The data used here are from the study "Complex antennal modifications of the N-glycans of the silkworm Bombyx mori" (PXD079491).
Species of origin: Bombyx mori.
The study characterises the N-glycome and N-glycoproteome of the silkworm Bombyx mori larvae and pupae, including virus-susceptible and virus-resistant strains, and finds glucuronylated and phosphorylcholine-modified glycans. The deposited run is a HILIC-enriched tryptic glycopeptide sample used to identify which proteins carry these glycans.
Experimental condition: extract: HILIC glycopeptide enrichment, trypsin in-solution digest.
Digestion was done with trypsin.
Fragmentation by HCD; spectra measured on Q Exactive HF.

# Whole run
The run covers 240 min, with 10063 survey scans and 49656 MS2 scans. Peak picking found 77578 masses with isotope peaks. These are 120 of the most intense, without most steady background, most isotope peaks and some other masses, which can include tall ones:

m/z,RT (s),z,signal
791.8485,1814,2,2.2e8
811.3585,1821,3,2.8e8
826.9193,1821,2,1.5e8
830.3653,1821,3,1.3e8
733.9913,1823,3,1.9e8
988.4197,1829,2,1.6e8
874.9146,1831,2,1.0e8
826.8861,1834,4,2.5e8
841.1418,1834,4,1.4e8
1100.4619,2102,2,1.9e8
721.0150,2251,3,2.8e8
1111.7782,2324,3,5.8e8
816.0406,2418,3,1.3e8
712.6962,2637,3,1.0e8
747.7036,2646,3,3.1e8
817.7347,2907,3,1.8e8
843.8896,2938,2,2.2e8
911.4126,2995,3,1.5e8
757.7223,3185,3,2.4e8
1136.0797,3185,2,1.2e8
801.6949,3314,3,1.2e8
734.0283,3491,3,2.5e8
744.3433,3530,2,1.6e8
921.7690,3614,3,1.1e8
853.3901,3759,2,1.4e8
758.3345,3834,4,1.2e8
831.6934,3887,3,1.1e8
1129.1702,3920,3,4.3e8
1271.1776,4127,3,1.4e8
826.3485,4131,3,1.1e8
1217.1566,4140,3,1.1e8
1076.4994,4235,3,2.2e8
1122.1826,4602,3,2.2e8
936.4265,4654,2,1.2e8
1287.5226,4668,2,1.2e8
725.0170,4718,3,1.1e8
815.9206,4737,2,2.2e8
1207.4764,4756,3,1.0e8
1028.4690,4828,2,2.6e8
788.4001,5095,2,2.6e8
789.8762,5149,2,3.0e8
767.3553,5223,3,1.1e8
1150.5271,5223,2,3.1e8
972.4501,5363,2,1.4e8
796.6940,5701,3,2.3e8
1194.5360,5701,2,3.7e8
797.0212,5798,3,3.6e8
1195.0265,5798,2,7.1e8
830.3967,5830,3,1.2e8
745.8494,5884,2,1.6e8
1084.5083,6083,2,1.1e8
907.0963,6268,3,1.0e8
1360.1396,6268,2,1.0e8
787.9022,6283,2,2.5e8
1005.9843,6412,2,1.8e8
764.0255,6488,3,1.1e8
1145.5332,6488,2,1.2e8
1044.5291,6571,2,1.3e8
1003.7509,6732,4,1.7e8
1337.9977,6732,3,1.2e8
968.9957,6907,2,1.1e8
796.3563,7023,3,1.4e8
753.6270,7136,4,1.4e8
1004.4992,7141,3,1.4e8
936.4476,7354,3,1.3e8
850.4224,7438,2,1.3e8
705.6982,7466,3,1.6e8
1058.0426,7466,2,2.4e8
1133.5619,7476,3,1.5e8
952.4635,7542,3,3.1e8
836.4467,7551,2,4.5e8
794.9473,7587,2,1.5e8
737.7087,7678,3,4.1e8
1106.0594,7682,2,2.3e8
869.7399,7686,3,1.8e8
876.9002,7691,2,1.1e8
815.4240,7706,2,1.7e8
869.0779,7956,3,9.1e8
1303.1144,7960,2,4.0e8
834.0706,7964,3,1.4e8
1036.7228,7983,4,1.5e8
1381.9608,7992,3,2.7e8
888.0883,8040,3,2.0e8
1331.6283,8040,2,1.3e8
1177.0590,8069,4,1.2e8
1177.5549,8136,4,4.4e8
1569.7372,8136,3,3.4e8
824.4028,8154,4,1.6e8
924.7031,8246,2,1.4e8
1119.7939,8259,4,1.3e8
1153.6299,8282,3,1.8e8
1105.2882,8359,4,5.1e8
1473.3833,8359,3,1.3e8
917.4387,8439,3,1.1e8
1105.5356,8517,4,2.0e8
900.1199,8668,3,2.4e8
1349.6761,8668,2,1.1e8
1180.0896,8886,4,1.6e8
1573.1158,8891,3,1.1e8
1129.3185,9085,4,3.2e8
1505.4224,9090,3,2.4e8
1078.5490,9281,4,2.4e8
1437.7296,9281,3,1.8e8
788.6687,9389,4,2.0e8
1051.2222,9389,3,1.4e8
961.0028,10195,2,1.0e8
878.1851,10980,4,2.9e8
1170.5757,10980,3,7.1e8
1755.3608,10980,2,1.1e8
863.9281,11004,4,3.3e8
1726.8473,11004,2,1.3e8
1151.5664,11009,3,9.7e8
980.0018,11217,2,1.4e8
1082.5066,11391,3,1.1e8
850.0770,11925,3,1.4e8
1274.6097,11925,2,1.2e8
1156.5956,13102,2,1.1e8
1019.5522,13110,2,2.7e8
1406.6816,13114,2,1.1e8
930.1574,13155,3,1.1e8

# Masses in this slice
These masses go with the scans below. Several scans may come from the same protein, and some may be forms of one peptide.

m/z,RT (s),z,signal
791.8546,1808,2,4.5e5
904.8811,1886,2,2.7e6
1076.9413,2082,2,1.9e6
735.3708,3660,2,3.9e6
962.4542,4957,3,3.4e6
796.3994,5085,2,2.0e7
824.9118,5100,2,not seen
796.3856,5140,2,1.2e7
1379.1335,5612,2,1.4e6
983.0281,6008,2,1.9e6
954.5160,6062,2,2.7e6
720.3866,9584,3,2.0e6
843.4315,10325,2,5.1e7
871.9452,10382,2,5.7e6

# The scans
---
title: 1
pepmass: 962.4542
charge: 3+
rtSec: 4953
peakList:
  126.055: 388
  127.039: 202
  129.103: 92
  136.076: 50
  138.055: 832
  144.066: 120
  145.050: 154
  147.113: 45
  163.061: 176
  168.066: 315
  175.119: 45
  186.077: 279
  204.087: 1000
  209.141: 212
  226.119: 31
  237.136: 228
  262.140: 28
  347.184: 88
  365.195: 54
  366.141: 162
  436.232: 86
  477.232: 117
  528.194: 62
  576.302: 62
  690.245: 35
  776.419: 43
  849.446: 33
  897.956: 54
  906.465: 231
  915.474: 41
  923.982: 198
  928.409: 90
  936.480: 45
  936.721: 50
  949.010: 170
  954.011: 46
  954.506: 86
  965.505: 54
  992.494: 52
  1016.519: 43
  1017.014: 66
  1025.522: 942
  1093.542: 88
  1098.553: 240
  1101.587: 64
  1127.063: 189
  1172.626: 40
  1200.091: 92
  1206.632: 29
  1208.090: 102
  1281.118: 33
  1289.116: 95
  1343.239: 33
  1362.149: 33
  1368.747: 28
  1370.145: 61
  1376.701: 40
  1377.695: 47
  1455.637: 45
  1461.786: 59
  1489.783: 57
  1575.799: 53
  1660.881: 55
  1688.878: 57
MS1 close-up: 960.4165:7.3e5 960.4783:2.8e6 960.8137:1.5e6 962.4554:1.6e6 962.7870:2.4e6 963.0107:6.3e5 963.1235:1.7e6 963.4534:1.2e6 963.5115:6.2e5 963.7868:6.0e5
Identified fragments: 147.113 = y1 +K, 262.140 = y2 +D, 477.232 = y4 +SQ, 576.302 = y5 +V, 776.419 = y7 +SI, 992.494 = y9 +SE, 1093.542 = y10 +T, 1206.632 = y11 +I, 1377.695 = y13 +GN, 129.103 = y1-H2O, 226.119 = b2-NH3, 138.055 = ox HexNAc fragment, 144.066 = ox HexNAc fragment, 168.066 = ox HexNAc-2H2O, 186.077 = ox HexNAc-H2O, 204.087 = ox HexNAc, 366.141 = ox HexHexNAc, 528.194 = ox Hex2HexNAc, 923.982 = Y0++, 1025.522 = Y1++, 1098.553 = Y1+Fuc++, 1127.063 = Y2++, 1200.091 = Y2+Fuc++, 1208.090 = Y3++, 1289.116 = Y4++, 1370.145 = Y5++
Peptide candidates:
  KNNLGNITSESIVSQDK, glycosylated (about 1038 Da of glycan, composition uncertain)	highly likely, 90%

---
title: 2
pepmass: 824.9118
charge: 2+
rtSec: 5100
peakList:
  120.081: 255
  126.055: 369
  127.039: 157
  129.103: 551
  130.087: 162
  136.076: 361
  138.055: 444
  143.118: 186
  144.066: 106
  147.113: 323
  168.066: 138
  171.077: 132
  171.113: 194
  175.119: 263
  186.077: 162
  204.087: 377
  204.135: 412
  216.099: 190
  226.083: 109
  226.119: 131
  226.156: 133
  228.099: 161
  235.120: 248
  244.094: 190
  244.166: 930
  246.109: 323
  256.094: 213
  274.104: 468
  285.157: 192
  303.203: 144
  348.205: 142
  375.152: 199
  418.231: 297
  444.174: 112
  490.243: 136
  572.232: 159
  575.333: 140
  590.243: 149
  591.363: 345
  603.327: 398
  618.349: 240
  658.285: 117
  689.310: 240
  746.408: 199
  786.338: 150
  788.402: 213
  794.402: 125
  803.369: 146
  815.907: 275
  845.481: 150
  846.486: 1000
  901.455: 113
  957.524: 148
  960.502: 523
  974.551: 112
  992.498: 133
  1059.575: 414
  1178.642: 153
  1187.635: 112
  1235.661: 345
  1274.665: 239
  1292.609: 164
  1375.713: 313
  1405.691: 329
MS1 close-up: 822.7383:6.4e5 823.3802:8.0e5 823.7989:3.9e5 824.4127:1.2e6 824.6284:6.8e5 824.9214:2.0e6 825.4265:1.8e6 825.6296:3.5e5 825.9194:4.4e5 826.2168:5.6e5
Identified fragments: 147.113 = y1 +K, 204.135 = y2 +G, 303.203 = y3 +V, 418.231 = y4 +D, 618.349 = y6 +SI, 746.408 = y7 +Q, 845.481 = y8 +V, 960.502 = y9 +D, 1059.575 = y10 +V, 1187.635 = y11 +Q, 1274.665 = y12 +S, 1375.713 = y13 +T, 274.104 = b2 +[+57.0215]-SE, 375.152 = b3 +T, 590.243 = b5 +SQ, 689.310 = b6 +V, 129.103 = y1-H2O, 130.087 = y1-NH3, 256.094 = b2-H2O, 444.174 = b4-H2O, 572.232 = b5-H2O, 246.109 = a2, 815.907 = precursor-H2O++
Peptide candidates:
  [+57.0215]-SETSQVDVQSIDVGK	more likely than not, 65%
  SE[+57.0215]TSQVDVQSIDVGK	less likely, 5%

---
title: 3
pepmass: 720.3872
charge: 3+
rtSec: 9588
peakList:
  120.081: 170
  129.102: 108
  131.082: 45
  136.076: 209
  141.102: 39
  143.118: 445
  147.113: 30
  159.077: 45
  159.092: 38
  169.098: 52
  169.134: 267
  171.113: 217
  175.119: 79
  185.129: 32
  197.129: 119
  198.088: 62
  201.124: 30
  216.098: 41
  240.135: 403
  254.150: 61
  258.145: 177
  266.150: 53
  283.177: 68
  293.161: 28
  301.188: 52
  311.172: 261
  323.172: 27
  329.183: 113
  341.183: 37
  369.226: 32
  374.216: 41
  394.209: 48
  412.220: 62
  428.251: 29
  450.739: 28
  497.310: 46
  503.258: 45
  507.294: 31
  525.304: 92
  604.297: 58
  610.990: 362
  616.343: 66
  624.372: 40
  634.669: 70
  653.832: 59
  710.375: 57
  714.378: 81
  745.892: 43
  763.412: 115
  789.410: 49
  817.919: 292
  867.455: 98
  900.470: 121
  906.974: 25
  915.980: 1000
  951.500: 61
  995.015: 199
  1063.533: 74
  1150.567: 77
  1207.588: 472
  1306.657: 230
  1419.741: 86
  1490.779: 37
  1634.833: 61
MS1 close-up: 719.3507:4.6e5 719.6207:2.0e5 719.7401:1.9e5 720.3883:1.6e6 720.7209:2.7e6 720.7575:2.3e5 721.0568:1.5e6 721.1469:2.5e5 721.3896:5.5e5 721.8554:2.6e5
Identified fragments: 175.119 = y1 +R, 374.216 = y3 +QA, 503.258 = y4 +E, 616.343 = y5 +I, 763.412 = y6 +F, 900.470 = y7 +H, 450.739 = y7++, 1063.533 = y8 +Y, 1150.567 = y9 +S, 1207.588 = y10 +G, 604.297 = y10++, 1306.657 = y11 +V, 653.832 = y11++, 1419.741 = y12 +L, 710.375 = y12++, 1490.779 = y13 +A, 745.892 = y13++, 789.410 = y14++ +S, 1634.833 = y15 +G, 817.919 = y15++, 867.455 = y16++ +V, 915.980 = y17++ +P, 951.500 = y18++ +A, 634.669 = y18+++, 995.015 = y19++ +S, 171.113 = b2 +GL, 258.145 = b3 +S, 329.183 = b4 +A, 525.304 = b6 +PV, 906.974 = y17-H2O++, 240.135 = b3-H2O, 311.172 = b4-H2O, 507.294 = b6-H2O, 143.118 = a2, 301.188 = a4, 497.310 = a6, 714.378 = precursor-H2O+++, 131.082 = SA-CO internal, 141.102 = AP-CO internal, 159.077 = SA internal, 169.098 = AP internal, 169.134 = PV-CO internal, 185.129 = AL internal, 197.129 = PV internal, 198.088 = GSA-H2O internal, 201.124 = LS internal, 216.098 = GSA internal, 254.150 = PVG internal, 341.183 = PVGS internal, 412.220 = PVGSA internal, 120.081 = Imm-F, 136.076 = Imm-Y
Peptide candidates:
  GLSAPVGSALVGSYHFIEQAR	almost certain, 99%

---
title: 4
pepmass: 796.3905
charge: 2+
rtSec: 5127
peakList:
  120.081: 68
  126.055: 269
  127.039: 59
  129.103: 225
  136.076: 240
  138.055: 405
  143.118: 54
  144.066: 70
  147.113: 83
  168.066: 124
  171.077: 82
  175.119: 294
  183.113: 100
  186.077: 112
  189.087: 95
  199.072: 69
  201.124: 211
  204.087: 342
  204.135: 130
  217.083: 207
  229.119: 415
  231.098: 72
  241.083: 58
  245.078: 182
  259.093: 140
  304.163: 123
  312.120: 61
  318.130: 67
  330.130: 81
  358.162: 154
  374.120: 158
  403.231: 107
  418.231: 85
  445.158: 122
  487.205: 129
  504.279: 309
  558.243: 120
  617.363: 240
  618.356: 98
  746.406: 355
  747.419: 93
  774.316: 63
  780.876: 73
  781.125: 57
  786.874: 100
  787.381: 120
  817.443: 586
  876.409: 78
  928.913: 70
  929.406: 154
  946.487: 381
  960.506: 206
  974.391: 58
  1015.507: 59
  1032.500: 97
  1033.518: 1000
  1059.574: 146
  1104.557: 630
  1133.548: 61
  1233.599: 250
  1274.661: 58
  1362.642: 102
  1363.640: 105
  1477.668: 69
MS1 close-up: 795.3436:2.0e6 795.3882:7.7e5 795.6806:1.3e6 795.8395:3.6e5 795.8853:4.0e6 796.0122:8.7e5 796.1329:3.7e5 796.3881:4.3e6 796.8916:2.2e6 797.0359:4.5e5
Identified fragments: 147.113 = y1 +K, 204.135 = y2 +G, 418.231 = y4 +DV, 746.406 = y7 +QSI, 960.506 = y9 +DV, 1059.574 = y10 +V, 1274.661 = y12 +SQ, 217.083 = b2 +SE, 318.130 = b3 +T, 129.103 = y1-H2O, 199.072 = b2-H2O, 189.087 = a2
Peptide candidates:
  SETSQVDVQSIDVGK	almost certain, 98%
Probably co-isolated: LDEEASEAEITVER, charge 2, m/z 795.88; its peaks: 175.119 = y1, 229.119 = b2, 304.163 = y2, 358.162 = b3, 403.231 = y3, 487.205 = b4, 504.279 = y4, 558.243 = b5, 617.363 = y5, 774.316 = b7, 817.443 = y7, 946.487 = y8, 1033.518 = y9, 1104.557 = y10, 1233.599 = y11, 1362.642 = y12, 1477.668 = y13

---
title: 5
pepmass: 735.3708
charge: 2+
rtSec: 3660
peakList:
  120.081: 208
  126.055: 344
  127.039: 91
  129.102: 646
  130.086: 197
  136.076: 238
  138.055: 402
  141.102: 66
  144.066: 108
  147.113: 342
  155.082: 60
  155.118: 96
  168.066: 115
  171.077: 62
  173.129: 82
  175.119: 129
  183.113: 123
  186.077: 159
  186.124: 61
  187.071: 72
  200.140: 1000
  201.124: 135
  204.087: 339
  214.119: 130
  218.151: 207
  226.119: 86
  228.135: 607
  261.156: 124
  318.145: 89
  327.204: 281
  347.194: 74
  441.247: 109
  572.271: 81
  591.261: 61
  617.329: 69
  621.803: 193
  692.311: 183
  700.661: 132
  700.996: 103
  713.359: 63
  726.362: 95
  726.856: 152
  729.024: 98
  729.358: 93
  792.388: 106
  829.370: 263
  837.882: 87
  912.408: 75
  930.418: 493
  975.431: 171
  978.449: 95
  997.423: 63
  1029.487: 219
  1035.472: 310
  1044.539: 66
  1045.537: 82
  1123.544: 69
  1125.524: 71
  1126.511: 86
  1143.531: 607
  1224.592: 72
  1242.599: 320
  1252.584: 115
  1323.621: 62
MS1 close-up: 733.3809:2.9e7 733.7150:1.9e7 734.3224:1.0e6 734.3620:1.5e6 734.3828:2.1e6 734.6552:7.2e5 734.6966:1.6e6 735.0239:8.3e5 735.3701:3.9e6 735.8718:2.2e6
Identified fragments: 147.113 = y1 +K, 218.151 = y2 +A, 347.194 = y3 +E, 591.261 = y5 +ED, 692.311 = y6 +T, 829.370 = y7 +H, 930.418 = y8 +T, 1029.487 = y9 +V, 1143.531 = y10 +N, 572.271 = y10++, 1242.599 = y11 +V, 621.803 = y11++, 228.135 = b2 +NL, 327.204 = b3 +V, 441.247 = b4 +N, 1123.544 = b10, 1252.584 = b11 +E, 1323.621 = b12 +A, 129.102 = y1-H2O, 130.086 = y1-NH3, 201.124 = y2-NH3, 912.408 = y8-H2O, 1125.524 = y10-H2O, 1126.511 = y10-NH3, 1224.592 = y11-H2O, 200.140 = a2, 726.362 = precursor-H2O++, 726.856 = precursor-NH3++, 186.124 = VN-CO internal, 214.119 = VN internal
Peptide candidates:
  NLVNVTHTEDEAK	almost certain, 99%

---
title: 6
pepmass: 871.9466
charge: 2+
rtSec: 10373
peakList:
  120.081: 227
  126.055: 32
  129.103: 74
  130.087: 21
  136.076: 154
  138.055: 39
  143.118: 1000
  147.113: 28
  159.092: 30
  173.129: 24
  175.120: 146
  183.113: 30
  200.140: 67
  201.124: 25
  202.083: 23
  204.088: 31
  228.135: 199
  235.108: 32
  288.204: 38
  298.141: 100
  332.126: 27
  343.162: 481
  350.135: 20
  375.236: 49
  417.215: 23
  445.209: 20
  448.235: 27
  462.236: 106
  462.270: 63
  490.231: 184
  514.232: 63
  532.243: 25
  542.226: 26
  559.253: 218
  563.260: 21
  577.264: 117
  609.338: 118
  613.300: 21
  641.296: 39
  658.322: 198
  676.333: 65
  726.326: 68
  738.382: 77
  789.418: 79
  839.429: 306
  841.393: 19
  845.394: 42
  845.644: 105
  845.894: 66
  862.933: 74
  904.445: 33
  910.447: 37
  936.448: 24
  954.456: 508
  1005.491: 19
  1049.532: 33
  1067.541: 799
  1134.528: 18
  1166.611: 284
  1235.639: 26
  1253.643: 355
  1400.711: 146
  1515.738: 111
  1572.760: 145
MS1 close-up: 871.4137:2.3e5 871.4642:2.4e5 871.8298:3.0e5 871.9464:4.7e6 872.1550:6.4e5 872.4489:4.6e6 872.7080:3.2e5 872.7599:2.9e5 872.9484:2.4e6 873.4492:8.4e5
Identified fragments: 175.120 = y1 +R, 288.204 = y2 +I, 375.236 = y3 +S, 462.270 = y4 +S, 609.338 = y5 +F, 738.382 = y6 +E, 839.429 = y7 +T, 954.456 = y8 +D, 1067.541 = y9 +I, 1166.611 = y10 +V, 1253.643 = y11 +S, 1400.711 = y12 +F, 1515.738 = y13 +D, 1572.760 = y14 +G, 228.135 = b2 +[+57.0215]-LG, 343.162 = b3 +D, 490.231 = b4 +F, 577.264 = b5 +S, 676.333 = b6 +V, 789.418 = b7 +I, 904.445 = b8 +D, 1005.491 = b9 +T, 1134.528 = b10 +E, 936.448 = y8-H2O, 1049.532 = y9-H2O, 1235.639 = y11-H2O, 559.253 = b5-H2O, 658.322 = b6-H2O, 143.118 = a1, 200.140 = a2, 462.236 = a4, 862.933 = precursor-H2O++, 173.129 = SI-CO internal, 183.113 = SI-H2O internal, 201.124 = SI internal, 235.108 = FS internal, 332.126 = DFS-H2O internal, 350.135 = DFS internal, 120.081 = Imm-F
Peptide candidates:
  [+57.0215]-LGDFSVIDTEFSSIR	highly likely, 85%

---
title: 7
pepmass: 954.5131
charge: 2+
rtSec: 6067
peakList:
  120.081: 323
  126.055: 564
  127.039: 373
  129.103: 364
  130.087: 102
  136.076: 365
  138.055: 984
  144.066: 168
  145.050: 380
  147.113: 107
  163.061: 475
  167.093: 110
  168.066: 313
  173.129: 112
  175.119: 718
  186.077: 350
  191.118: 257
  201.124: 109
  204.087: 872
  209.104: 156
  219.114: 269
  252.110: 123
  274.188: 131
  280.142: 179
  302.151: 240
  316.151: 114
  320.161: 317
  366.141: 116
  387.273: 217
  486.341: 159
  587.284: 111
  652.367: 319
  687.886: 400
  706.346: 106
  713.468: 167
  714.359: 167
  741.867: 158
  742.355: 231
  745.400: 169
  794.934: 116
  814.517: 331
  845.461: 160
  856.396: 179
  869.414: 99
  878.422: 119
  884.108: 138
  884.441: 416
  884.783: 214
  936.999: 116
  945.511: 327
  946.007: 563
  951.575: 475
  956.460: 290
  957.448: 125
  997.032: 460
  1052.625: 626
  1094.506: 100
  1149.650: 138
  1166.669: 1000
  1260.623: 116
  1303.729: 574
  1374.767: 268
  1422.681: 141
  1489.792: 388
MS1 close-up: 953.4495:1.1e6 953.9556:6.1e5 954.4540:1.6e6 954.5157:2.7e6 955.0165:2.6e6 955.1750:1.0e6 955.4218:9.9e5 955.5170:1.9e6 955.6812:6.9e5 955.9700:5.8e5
Identified fragments: 175.119 = y1 +R, 274.188 = y2 +V, 387.273 = y3 +L, 486.341 = y4 +V, 713.468 = y6 +NI, 814.517 = y7 +T, 951.575 = y8 +H, 1052.625 = y9 +T, 1166.669 = y10 +N, 1303.729 = y11 +H, 652.367 = y11++, 1374.767 = y12 +A, 687.886 = y12++, 1489.792 = y13 +D, 745.400 = y13++, 794.934 = y14++ +V, 845.461 = y15++ +T, 219.114 = b2 +AF, 320.161 = b3 +T, 742.355 = b7, 856.396 = b8 +N, 957.448 = b9 +T, 1094.506 = b10 +H, 1422.681 = b13 +TNI, 1149.650 = y10-NH3, 302.151 = b3-H2O, 587.284 = b6-H2O, 191.118 = a2, 714.359 = a7, 945.511 = precursor-H2O++, 173.129 = TV-CO internal, 201.124 = TV internal, 209.104 = AH internal, 252.110 = HN internal, 316.151 = TVD internal, 120.081 = Imm-F, 946.007 = precursor-H2O++ isotope
Peptide candidates:
  AFTVDAHNTHTNIVLVR	almost certain, 99%

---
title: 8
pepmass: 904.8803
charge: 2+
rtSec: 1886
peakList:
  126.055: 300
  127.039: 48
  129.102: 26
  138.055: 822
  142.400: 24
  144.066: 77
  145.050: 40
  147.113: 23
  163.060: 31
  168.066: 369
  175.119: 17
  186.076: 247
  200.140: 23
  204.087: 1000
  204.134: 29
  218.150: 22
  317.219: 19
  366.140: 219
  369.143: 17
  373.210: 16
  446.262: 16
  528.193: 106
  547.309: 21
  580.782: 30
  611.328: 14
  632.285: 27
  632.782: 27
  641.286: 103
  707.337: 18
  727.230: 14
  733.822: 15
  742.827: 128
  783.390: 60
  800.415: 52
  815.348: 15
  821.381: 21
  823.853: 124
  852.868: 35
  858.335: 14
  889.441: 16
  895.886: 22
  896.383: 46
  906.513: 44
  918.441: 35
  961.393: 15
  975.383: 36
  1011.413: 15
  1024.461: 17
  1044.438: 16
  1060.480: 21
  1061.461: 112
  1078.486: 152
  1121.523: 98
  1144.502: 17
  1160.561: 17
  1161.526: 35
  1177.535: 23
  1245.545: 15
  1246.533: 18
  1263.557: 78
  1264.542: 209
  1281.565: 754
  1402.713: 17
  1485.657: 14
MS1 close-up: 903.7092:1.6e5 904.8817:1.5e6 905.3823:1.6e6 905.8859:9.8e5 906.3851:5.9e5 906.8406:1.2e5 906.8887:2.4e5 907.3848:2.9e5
Identified fragments: 147.113 = y1 +K, 204.134 = y2 +G, 317.219 = y3 +L, 446.262 = y4 +E, 547.309 = y5 +T, 707.337 = y6 +C[+57.0215], 821.381 = y7 +N, 129.102 = y1-H2O, 858.335 = b7-NH3, 138.055 = ox HexNAc fragment, 144.066 = ox HexNAc fragment, 168.066 = ox HexNAc-2H2O, 186.076 = ox HexNAc-H2O, 204.087 = ox HexNAc, 366.140 = ox HexHexNAc, 528.193 = ox Hex2HexNAc, 641.286 = Y1++, 742.827 = Y2++, 823.853 = Y3++, 1078.486 = Y0, 1281.565 = Y1
Peptide candidates:
  QEN[+730.2644]C[+57.0215]TELGK	highly likely, 90%

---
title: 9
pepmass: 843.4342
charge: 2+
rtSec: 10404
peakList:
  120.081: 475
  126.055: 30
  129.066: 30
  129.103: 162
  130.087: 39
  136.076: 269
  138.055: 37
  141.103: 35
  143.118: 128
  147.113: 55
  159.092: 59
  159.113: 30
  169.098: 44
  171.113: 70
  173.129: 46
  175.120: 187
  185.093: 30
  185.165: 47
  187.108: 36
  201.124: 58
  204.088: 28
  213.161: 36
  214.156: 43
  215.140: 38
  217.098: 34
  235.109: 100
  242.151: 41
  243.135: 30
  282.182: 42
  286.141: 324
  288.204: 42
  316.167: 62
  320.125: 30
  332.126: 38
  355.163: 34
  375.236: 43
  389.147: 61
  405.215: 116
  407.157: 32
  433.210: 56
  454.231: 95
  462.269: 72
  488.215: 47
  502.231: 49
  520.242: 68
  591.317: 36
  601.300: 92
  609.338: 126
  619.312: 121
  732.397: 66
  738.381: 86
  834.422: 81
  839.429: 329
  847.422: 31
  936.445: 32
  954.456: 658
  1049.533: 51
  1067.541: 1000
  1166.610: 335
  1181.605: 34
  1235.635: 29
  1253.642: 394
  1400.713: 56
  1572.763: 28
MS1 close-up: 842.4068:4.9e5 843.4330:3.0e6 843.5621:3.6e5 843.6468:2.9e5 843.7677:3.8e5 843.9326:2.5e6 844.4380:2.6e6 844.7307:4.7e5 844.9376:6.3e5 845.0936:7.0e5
Against scan 6, this peptide measures about 57.02 Da lighter. Shared peaks include that scan's y6, y7, y8, y9, y10, y11, y12 and y14. Moved by the same mass: that scan's b2 to 171.113, b3 to 286.141, b4 to 433.210, b5 to 520.242, b6 to 619.312.
Identified fragments: 175.120 = y1 +R, 288.204 = y2 +I, 375.236 = y3 +S, 462.269 = y4 +S, 609.338 = y5 +F, 738.381 = y6 +E, 839.429 = y7 +T, 954.456 = y8 +D, 1067.541 = y9 +I, 1166.610 = y10 +V, 1253.642 = y11 +S, 1400.713 = y12 +F, 1572.763 = y14 +GD, 171.113 = b2 +LG, 286.141 = b3 +D, 433.210 = b4 +F, 520.242 = b5 +S, 619.312 = b6 +V, 732.397 = b7 +I, 847.422 = b8 +D, 936.445 = y8-H2O, 1049.533 = y9-H2O, 1235.635 = y11-H2O, 502.231 = b5-H2O, 601.300 = b6-H2O, 143.118 = a2, 405.215 = a4, 591.317 = a6, 834.422 = precursor-H2O++, 159.113 = SV-CO internal, 169.098 = SV-H2O internal, 173.129 = SI-CO internal, 185.165 = VI-CO internal, 187.108 = SV internal, 201.124 = SI internal, 213.161 = VI internal, 217.098 = FS-H2O internal, 235.109 = FS internal, 320.125 = GDF internal, 407.157 = GDFS internal, 120.081 = Imm-F
Peptide candidates:
  LGDFSVIDTEFSSIR	almost certain, 99%

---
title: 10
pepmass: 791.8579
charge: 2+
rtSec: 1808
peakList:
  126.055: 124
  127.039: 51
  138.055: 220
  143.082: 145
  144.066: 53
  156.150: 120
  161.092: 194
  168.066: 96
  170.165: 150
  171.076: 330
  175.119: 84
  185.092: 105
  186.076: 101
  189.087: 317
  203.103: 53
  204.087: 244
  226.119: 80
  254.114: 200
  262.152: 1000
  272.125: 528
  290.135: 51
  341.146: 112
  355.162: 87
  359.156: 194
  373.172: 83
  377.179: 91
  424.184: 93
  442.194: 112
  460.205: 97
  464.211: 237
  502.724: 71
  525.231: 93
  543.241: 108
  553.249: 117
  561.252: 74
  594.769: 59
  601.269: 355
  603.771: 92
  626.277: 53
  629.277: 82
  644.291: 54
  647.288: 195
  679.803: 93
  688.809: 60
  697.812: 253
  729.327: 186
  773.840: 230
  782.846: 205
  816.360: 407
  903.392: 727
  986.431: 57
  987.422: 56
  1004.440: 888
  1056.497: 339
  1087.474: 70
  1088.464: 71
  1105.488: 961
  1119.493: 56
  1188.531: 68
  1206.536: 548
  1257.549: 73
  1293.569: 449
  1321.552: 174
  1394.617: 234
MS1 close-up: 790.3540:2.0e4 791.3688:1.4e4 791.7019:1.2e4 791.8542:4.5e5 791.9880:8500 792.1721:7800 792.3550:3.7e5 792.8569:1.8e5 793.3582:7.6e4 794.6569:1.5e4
Identified fragments: 175.119 = y1 +R, 262.152 = y2 +S, 377.179 = y3 +D, 464.211 = y4 +S, 601.269 = y5 +H, 729.327 = y6 +Q, 816.360 = y7 +S, 903.392 = y8 +S, 1004.440 = y9 +T, 502.724 = y9++, 1105.488 = y10 +T, 553.249 = y10++, 1293.569 = y12 +ST, 647.288 = y12++, 1394.617 = y13 +T, 697.812 = y13++, 189.087 = b2 +ST, 290.135 = b3 +T, 1119.493 = b11, 1206.536 = b12 +S, 603.771 = b12++, 1321.552 = b13 +D, 986.431 = y9-H2O, 987.422 = y9-NH3, 1087.474 = y10-H2O, 1088.464 = y10-NH3, 688.809 = y13-H2O++, 171.076 = b2-H2O, 272.125 = b3-H2O, 359.156 = b4-H2O, 460.205 = b5-H2O, 561.252 = b6-H2O, 161.092 = a2, 782.846 = precursor-H2O++, 185.092 = TT-H2O internal, 203.103 = TT internal
Peptide candidates:
  STTSTTTSSQHSDSR	almost certain, 99%

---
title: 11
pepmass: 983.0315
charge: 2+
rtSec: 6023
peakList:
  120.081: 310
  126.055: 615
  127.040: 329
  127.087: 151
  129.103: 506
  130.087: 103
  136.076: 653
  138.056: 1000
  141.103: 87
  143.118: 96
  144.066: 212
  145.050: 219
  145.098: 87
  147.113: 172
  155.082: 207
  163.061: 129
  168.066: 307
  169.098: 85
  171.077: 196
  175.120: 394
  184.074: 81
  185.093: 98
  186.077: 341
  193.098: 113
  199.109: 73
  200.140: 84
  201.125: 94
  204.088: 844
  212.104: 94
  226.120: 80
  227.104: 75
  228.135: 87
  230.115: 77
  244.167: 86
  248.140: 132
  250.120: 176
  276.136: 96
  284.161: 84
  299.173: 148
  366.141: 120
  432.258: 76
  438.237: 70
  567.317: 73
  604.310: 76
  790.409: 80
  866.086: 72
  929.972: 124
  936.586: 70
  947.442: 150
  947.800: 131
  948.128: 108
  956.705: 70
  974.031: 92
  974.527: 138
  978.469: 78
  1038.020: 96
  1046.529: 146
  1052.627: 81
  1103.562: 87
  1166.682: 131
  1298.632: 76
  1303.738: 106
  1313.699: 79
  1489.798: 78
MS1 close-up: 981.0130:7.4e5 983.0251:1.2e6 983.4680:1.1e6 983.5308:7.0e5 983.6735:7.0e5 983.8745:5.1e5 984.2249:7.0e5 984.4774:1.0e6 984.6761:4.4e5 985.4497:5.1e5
Identified fragments: 175.120 = y1 +R, 1052.627 = y9, 1166.682 = y10 +N, 1303.738 = y11 +H, 1489.798 = y13 +DA, 276.136 = b2 +[+57.0215]-AF, 248.140 = a2, 974.031 = precursor-H2O++, 120.081 = Imm-F, 974.527 = precursor-H2O++ isotope
Peptide candidates:
  [+57.0215]-AFTVDAHNTHTNIVLVR	less likely, 35%

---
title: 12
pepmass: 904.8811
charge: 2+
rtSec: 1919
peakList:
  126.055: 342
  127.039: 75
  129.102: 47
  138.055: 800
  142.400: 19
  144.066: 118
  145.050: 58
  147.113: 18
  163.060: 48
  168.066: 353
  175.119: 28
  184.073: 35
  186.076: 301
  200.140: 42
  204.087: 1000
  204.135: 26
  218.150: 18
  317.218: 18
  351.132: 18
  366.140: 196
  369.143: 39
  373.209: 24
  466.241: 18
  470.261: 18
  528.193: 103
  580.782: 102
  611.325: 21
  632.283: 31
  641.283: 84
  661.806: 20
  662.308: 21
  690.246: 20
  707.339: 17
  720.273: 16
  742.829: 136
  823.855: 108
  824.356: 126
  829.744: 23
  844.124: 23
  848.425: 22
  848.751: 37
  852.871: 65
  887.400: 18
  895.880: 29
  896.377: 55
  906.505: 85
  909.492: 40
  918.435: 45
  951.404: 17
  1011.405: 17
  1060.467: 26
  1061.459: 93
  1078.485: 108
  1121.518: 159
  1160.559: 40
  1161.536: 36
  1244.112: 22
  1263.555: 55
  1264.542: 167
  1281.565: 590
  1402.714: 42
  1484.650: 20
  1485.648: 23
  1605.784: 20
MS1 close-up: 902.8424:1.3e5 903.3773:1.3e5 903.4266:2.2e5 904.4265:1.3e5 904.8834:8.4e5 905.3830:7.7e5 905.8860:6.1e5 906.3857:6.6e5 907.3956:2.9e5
Identified fragments: 147.113 = y1 +K, 204.135 = y2 +G, 317.218 = y3 +L, 707.339 = y6 +C[+57.0215]TE, 129.102 = y1-H2O, 138.055 = ox HexNAc fragment, 144.066 = ox HexNAc fragment, 168.066 = ox HexNAc-2H2O, 186.076 = ox HexNAc-H2O, 204.087 = ox HexNAc, 366.140 = ox HexHexNAc, 528.193 = ox Hex2HexNAc, 641.283 = Y1++, 742.829 = Y2++, 823.855 = Y3++, 1078.485 = Y0, 1281.565 = Y1, 1484.650 = Y2, 824.356 = Y3++ isotope, 1485.648 = Y2 isotope
Peptide candidates:
  QEN[+730.2644]C[+57.0215]TELGK	highly likely, 90%

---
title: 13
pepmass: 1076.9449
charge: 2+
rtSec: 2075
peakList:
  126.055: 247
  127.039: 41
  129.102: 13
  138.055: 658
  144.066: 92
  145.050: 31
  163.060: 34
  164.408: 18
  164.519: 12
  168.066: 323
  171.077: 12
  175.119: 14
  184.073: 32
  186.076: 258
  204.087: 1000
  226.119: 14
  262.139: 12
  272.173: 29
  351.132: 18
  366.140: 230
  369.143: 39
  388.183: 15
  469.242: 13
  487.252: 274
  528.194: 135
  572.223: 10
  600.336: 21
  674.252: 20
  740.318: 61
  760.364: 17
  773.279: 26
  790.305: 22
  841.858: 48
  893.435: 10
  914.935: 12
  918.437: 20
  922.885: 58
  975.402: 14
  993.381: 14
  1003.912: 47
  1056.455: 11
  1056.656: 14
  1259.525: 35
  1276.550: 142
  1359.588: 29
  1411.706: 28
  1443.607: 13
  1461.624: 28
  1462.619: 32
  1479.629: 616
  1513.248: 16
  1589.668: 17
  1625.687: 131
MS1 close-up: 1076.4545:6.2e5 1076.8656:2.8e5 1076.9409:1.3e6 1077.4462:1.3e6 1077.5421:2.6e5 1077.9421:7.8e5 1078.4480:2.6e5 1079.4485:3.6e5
Identified fragments: 262.139 = y2 +DK, 487.252 = y4 +PQ, 600.336 = y5 +I, 760.364 = y6 +C[+57.0215], 918.437 = y8 +GT, 790.305 = b7, 129.102 = y1-H2O, 469.242 = y4-H2O, 773.279 = b7-NH3, 138.055 = ox HexNAc fragment, 144.066 = ox HexNAc fragment, 168.066 = ox HexNAc-2H2O, 186.076 = ox HexNAc-H2O, 204.087 = ox HexNAc, 366.140 = ox HexHexNAc, 528.194 = ox Hex2HexNAc, 740.318 = Y1++, 841.858 = Y2++, 922.885 = Y3++, 1003.912 = Y4++, 1276.550 = Y0, 1479.629 = Y1, 1625.687 = Y1+Fuc, 226.119 = PQ internal
Peptide candidates:
  DEN[+876.3223]GTC[+57.0215]IPQDK	highly likely, 90%

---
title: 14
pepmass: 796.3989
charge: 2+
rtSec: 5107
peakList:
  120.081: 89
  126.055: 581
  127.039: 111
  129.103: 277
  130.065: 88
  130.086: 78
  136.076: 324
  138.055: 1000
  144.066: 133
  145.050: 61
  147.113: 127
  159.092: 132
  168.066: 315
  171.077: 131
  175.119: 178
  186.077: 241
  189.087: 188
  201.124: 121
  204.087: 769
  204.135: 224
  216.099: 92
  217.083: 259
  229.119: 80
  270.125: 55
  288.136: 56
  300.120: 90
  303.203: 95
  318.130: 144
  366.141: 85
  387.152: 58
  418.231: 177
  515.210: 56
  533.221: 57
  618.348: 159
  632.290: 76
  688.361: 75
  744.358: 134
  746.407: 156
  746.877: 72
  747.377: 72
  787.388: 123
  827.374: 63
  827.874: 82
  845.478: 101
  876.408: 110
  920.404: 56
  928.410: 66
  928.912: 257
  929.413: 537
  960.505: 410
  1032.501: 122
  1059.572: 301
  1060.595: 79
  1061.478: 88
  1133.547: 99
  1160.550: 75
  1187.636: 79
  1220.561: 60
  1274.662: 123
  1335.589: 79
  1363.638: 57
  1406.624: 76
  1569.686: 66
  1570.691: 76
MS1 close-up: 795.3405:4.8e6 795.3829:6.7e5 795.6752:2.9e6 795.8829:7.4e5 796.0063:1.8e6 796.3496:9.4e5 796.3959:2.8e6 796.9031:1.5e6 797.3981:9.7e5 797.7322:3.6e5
Same precursor as scan 4 and at about the same time. The peaks in common include scan 4's b3, y1, y2, y4, y7, y9, y10 and y12.
Identified fragments: 147.113 = y1 +K, 204.135 = y2 +G, 303.203 = y3 +V, 418.231 = y4 +D, 618.348 = y6 +SI, 746.407 = y7 +Q, 845.478 = y8 +V, 960.505 = y9 +D, 1059.572 = y10 +V, 1187.636 = y11 +Q, 1274.662 = y12 +S, 688.361 = y13++ +T, 217.083 = b2 +SE, 318.130 = b3 +T, 533.221 = b5 +SQ, 632.290 = b6 +V, 1061.478 = b10, 129.103 = y1-H2O, 130.086 = y1-NH3, 300.120 = b3-H2O, 387.152 = b4-H2O, 515.210 = b5-H2O, 189.087 = a2, 787.388 = precursor-H2O++
Peptide candidates:
  SETSQVDVQSIDVGK	almost certain, 99%

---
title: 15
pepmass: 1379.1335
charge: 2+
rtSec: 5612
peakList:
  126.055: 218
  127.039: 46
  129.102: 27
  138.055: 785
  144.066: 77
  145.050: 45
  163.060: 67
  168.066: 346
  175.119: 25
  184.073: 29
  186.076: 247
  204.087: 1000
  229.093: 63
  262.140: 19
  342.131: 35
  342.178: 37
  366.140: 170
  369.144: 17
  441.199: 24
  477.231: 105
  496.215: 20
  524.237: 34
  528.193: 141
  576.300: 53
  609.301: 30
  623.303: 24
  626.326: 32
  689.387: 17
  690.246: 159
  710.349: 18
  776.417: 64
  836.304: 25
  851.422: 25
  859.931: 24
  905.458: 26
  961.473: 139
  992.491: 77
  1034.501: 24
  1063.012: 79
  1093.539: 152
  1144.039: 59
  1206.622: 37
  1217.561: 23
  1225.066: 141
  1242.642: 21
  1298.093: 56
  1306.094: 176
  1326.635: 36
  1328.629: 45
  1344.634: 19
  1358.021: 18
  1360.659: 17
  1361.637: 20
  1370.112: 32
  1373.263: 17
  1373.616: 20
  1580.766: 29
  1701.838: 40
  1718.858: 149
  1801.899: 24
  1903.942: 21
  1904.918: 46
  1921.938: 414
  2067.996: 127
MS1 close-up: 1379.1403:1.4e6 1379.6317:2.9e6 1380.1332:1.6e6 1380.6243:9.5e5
Identified fragments: 262.140 = y2 +DK, 477.231 = y4 +SQ, 576.300 = y5 +V, 689.387 = y6 +I, 776.417 = y7 +S, 905.458 = y8 +E, 992.491 = y9 +S, 1093.539 = y10 +T, 1206.622 = y11 +I, 229.093 = b2 +NN, 342.178 = b3 +L, 626.326 = b6 +GNI, 1242.642 = b12, 129.102 = y1-H2O, 1360.659 = y13-NH3, 496.215 = b5-NH3, 609.301 = b6-NH3, 710.349 = b7-NH3, 138.055 = ox HexNAc fragment, 144.066 = ox HexNAc fragment, 168.066 = ox HexNAc-2H2O, 186.076 = ox HexNAc-H2O, 204.087 = ox HexNAc, 366.140 = ox HexHexNAc, 528.193 = ox Hex2HexNAc, 859.931 = Y0++, 961.473 = Y1++, 1034.501 = Y1+Fuc++, 1063.012 = Y2++, 1144.039 = Y3++, 1225.066 = Y4++, 1306.094 = Y5++, 1718.858 = Y0, 1921.938 = Y1, 2067.996 = Y1+Fuc
Peptide candidates:
  NNLGNITSESIVSQDK plus an N-glycan near 1038 Da; its composition is open	highly likely, 90%

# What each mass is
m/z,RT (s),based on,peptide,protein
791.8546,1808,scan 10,STTSTTTSSQHSDSR,Hsp21.4
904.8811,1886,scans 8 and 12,QEN[+730.2644]C[+57.0215]TELGK,TIL domain-containing protein (A0A8R2R8H1)
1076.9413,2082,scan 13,DEN[+876.3223]GTC[+57.0215]IPQDK,TIL domain-containing protein (A0A8R2R8H1)
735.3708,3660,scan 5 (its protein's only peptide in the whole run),NLVNVTHTEDEAK,"Cytochrome c1, heme protein, mitochondrial (Q1HQ62) (rests on one peptide)"
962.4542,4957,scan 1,KNNLGNITSESIVSQDK plus an N-glycan near 1038 Da; its composition is open,DUF4774 domain-containing protein (A0A8R2G8M1)
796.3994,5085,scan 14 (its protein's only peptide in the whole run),SETSQVDVQSIDVGK,Uncharacterized protein (A0A8R2AF42) (rests on one peptide)
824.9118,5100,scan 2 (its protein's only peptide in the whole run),[+57.0215]-SETSQVDVQSIDVGK (uncertain),"Uncharacterized protein (A0A8R2AF42), if the peptide is right (rests on one peptide)"
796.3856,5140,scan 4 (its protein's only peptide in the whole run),SETSQVDVQSIDVGK,Uncharacterized protein (A0A8R2AF42) (rests on one peptide)
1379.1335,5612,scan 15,NNLGNITSESIVSQDK plus an N-glycan near 1038 Da; its composition is open,DUF4774 domain-containing protein (A0A8R2G8M1)
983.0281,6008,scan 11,[+57.0215]-AFTVDAHNTHTNIVLVR (only a guess),"Aromatic amino acid beta-eliminating lyase/threonine aldolase domain-containing protein (A0A8R2AQI7), if the peptide is right"
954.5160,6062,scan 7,AFTVDAHNTHTNIVLVR,Aromatic amino acid beta-eliminating lyase/threonine aldolase domain-containing protein (A0A8R2AQI7)
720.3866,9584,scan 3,GLSAPVGSALVGSYHFIEQAR,Aromatic amino acid beta-eliminating lyase/threonine aldolase domain-containing protein (A0A8R2AQI7)
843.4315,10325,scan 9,LGDFSVIDTEFSSIR,Hsp21.4
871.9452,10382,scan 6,[+57.0215]-LGDFSVIDTEFSSIR,Hsp21.4

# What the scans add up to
- Scans 1 and 15: 2 peptides of DUF4774 domain-containing protein (100327241, A0A8R2G8M1). These scans cover residues 559-575 of its 766 residues.
- Scans 3 and 7: 2 peptides of Aromatic amino acid beta-eliminating lyase/threonine aldolase domain-containing protein (A0A8R2AQI7). These scans cover residues 205-225 and 277-293 of its 375 residues. Scan 11 may belong here too.
- Scans 6, 9 and 10: 2 peptides of Heat shock protein hsp21.4 (Hsp21.4, Q5R1P5). These scans cover residues 14-28 and 60-74 of its 187 residues.
- Scans 8, 12 and 13: 2 peptides of TIL domain-containing protein (A0A8R2R8H1). These scans cover residues 211-221 and 243-251 of its 683 residues.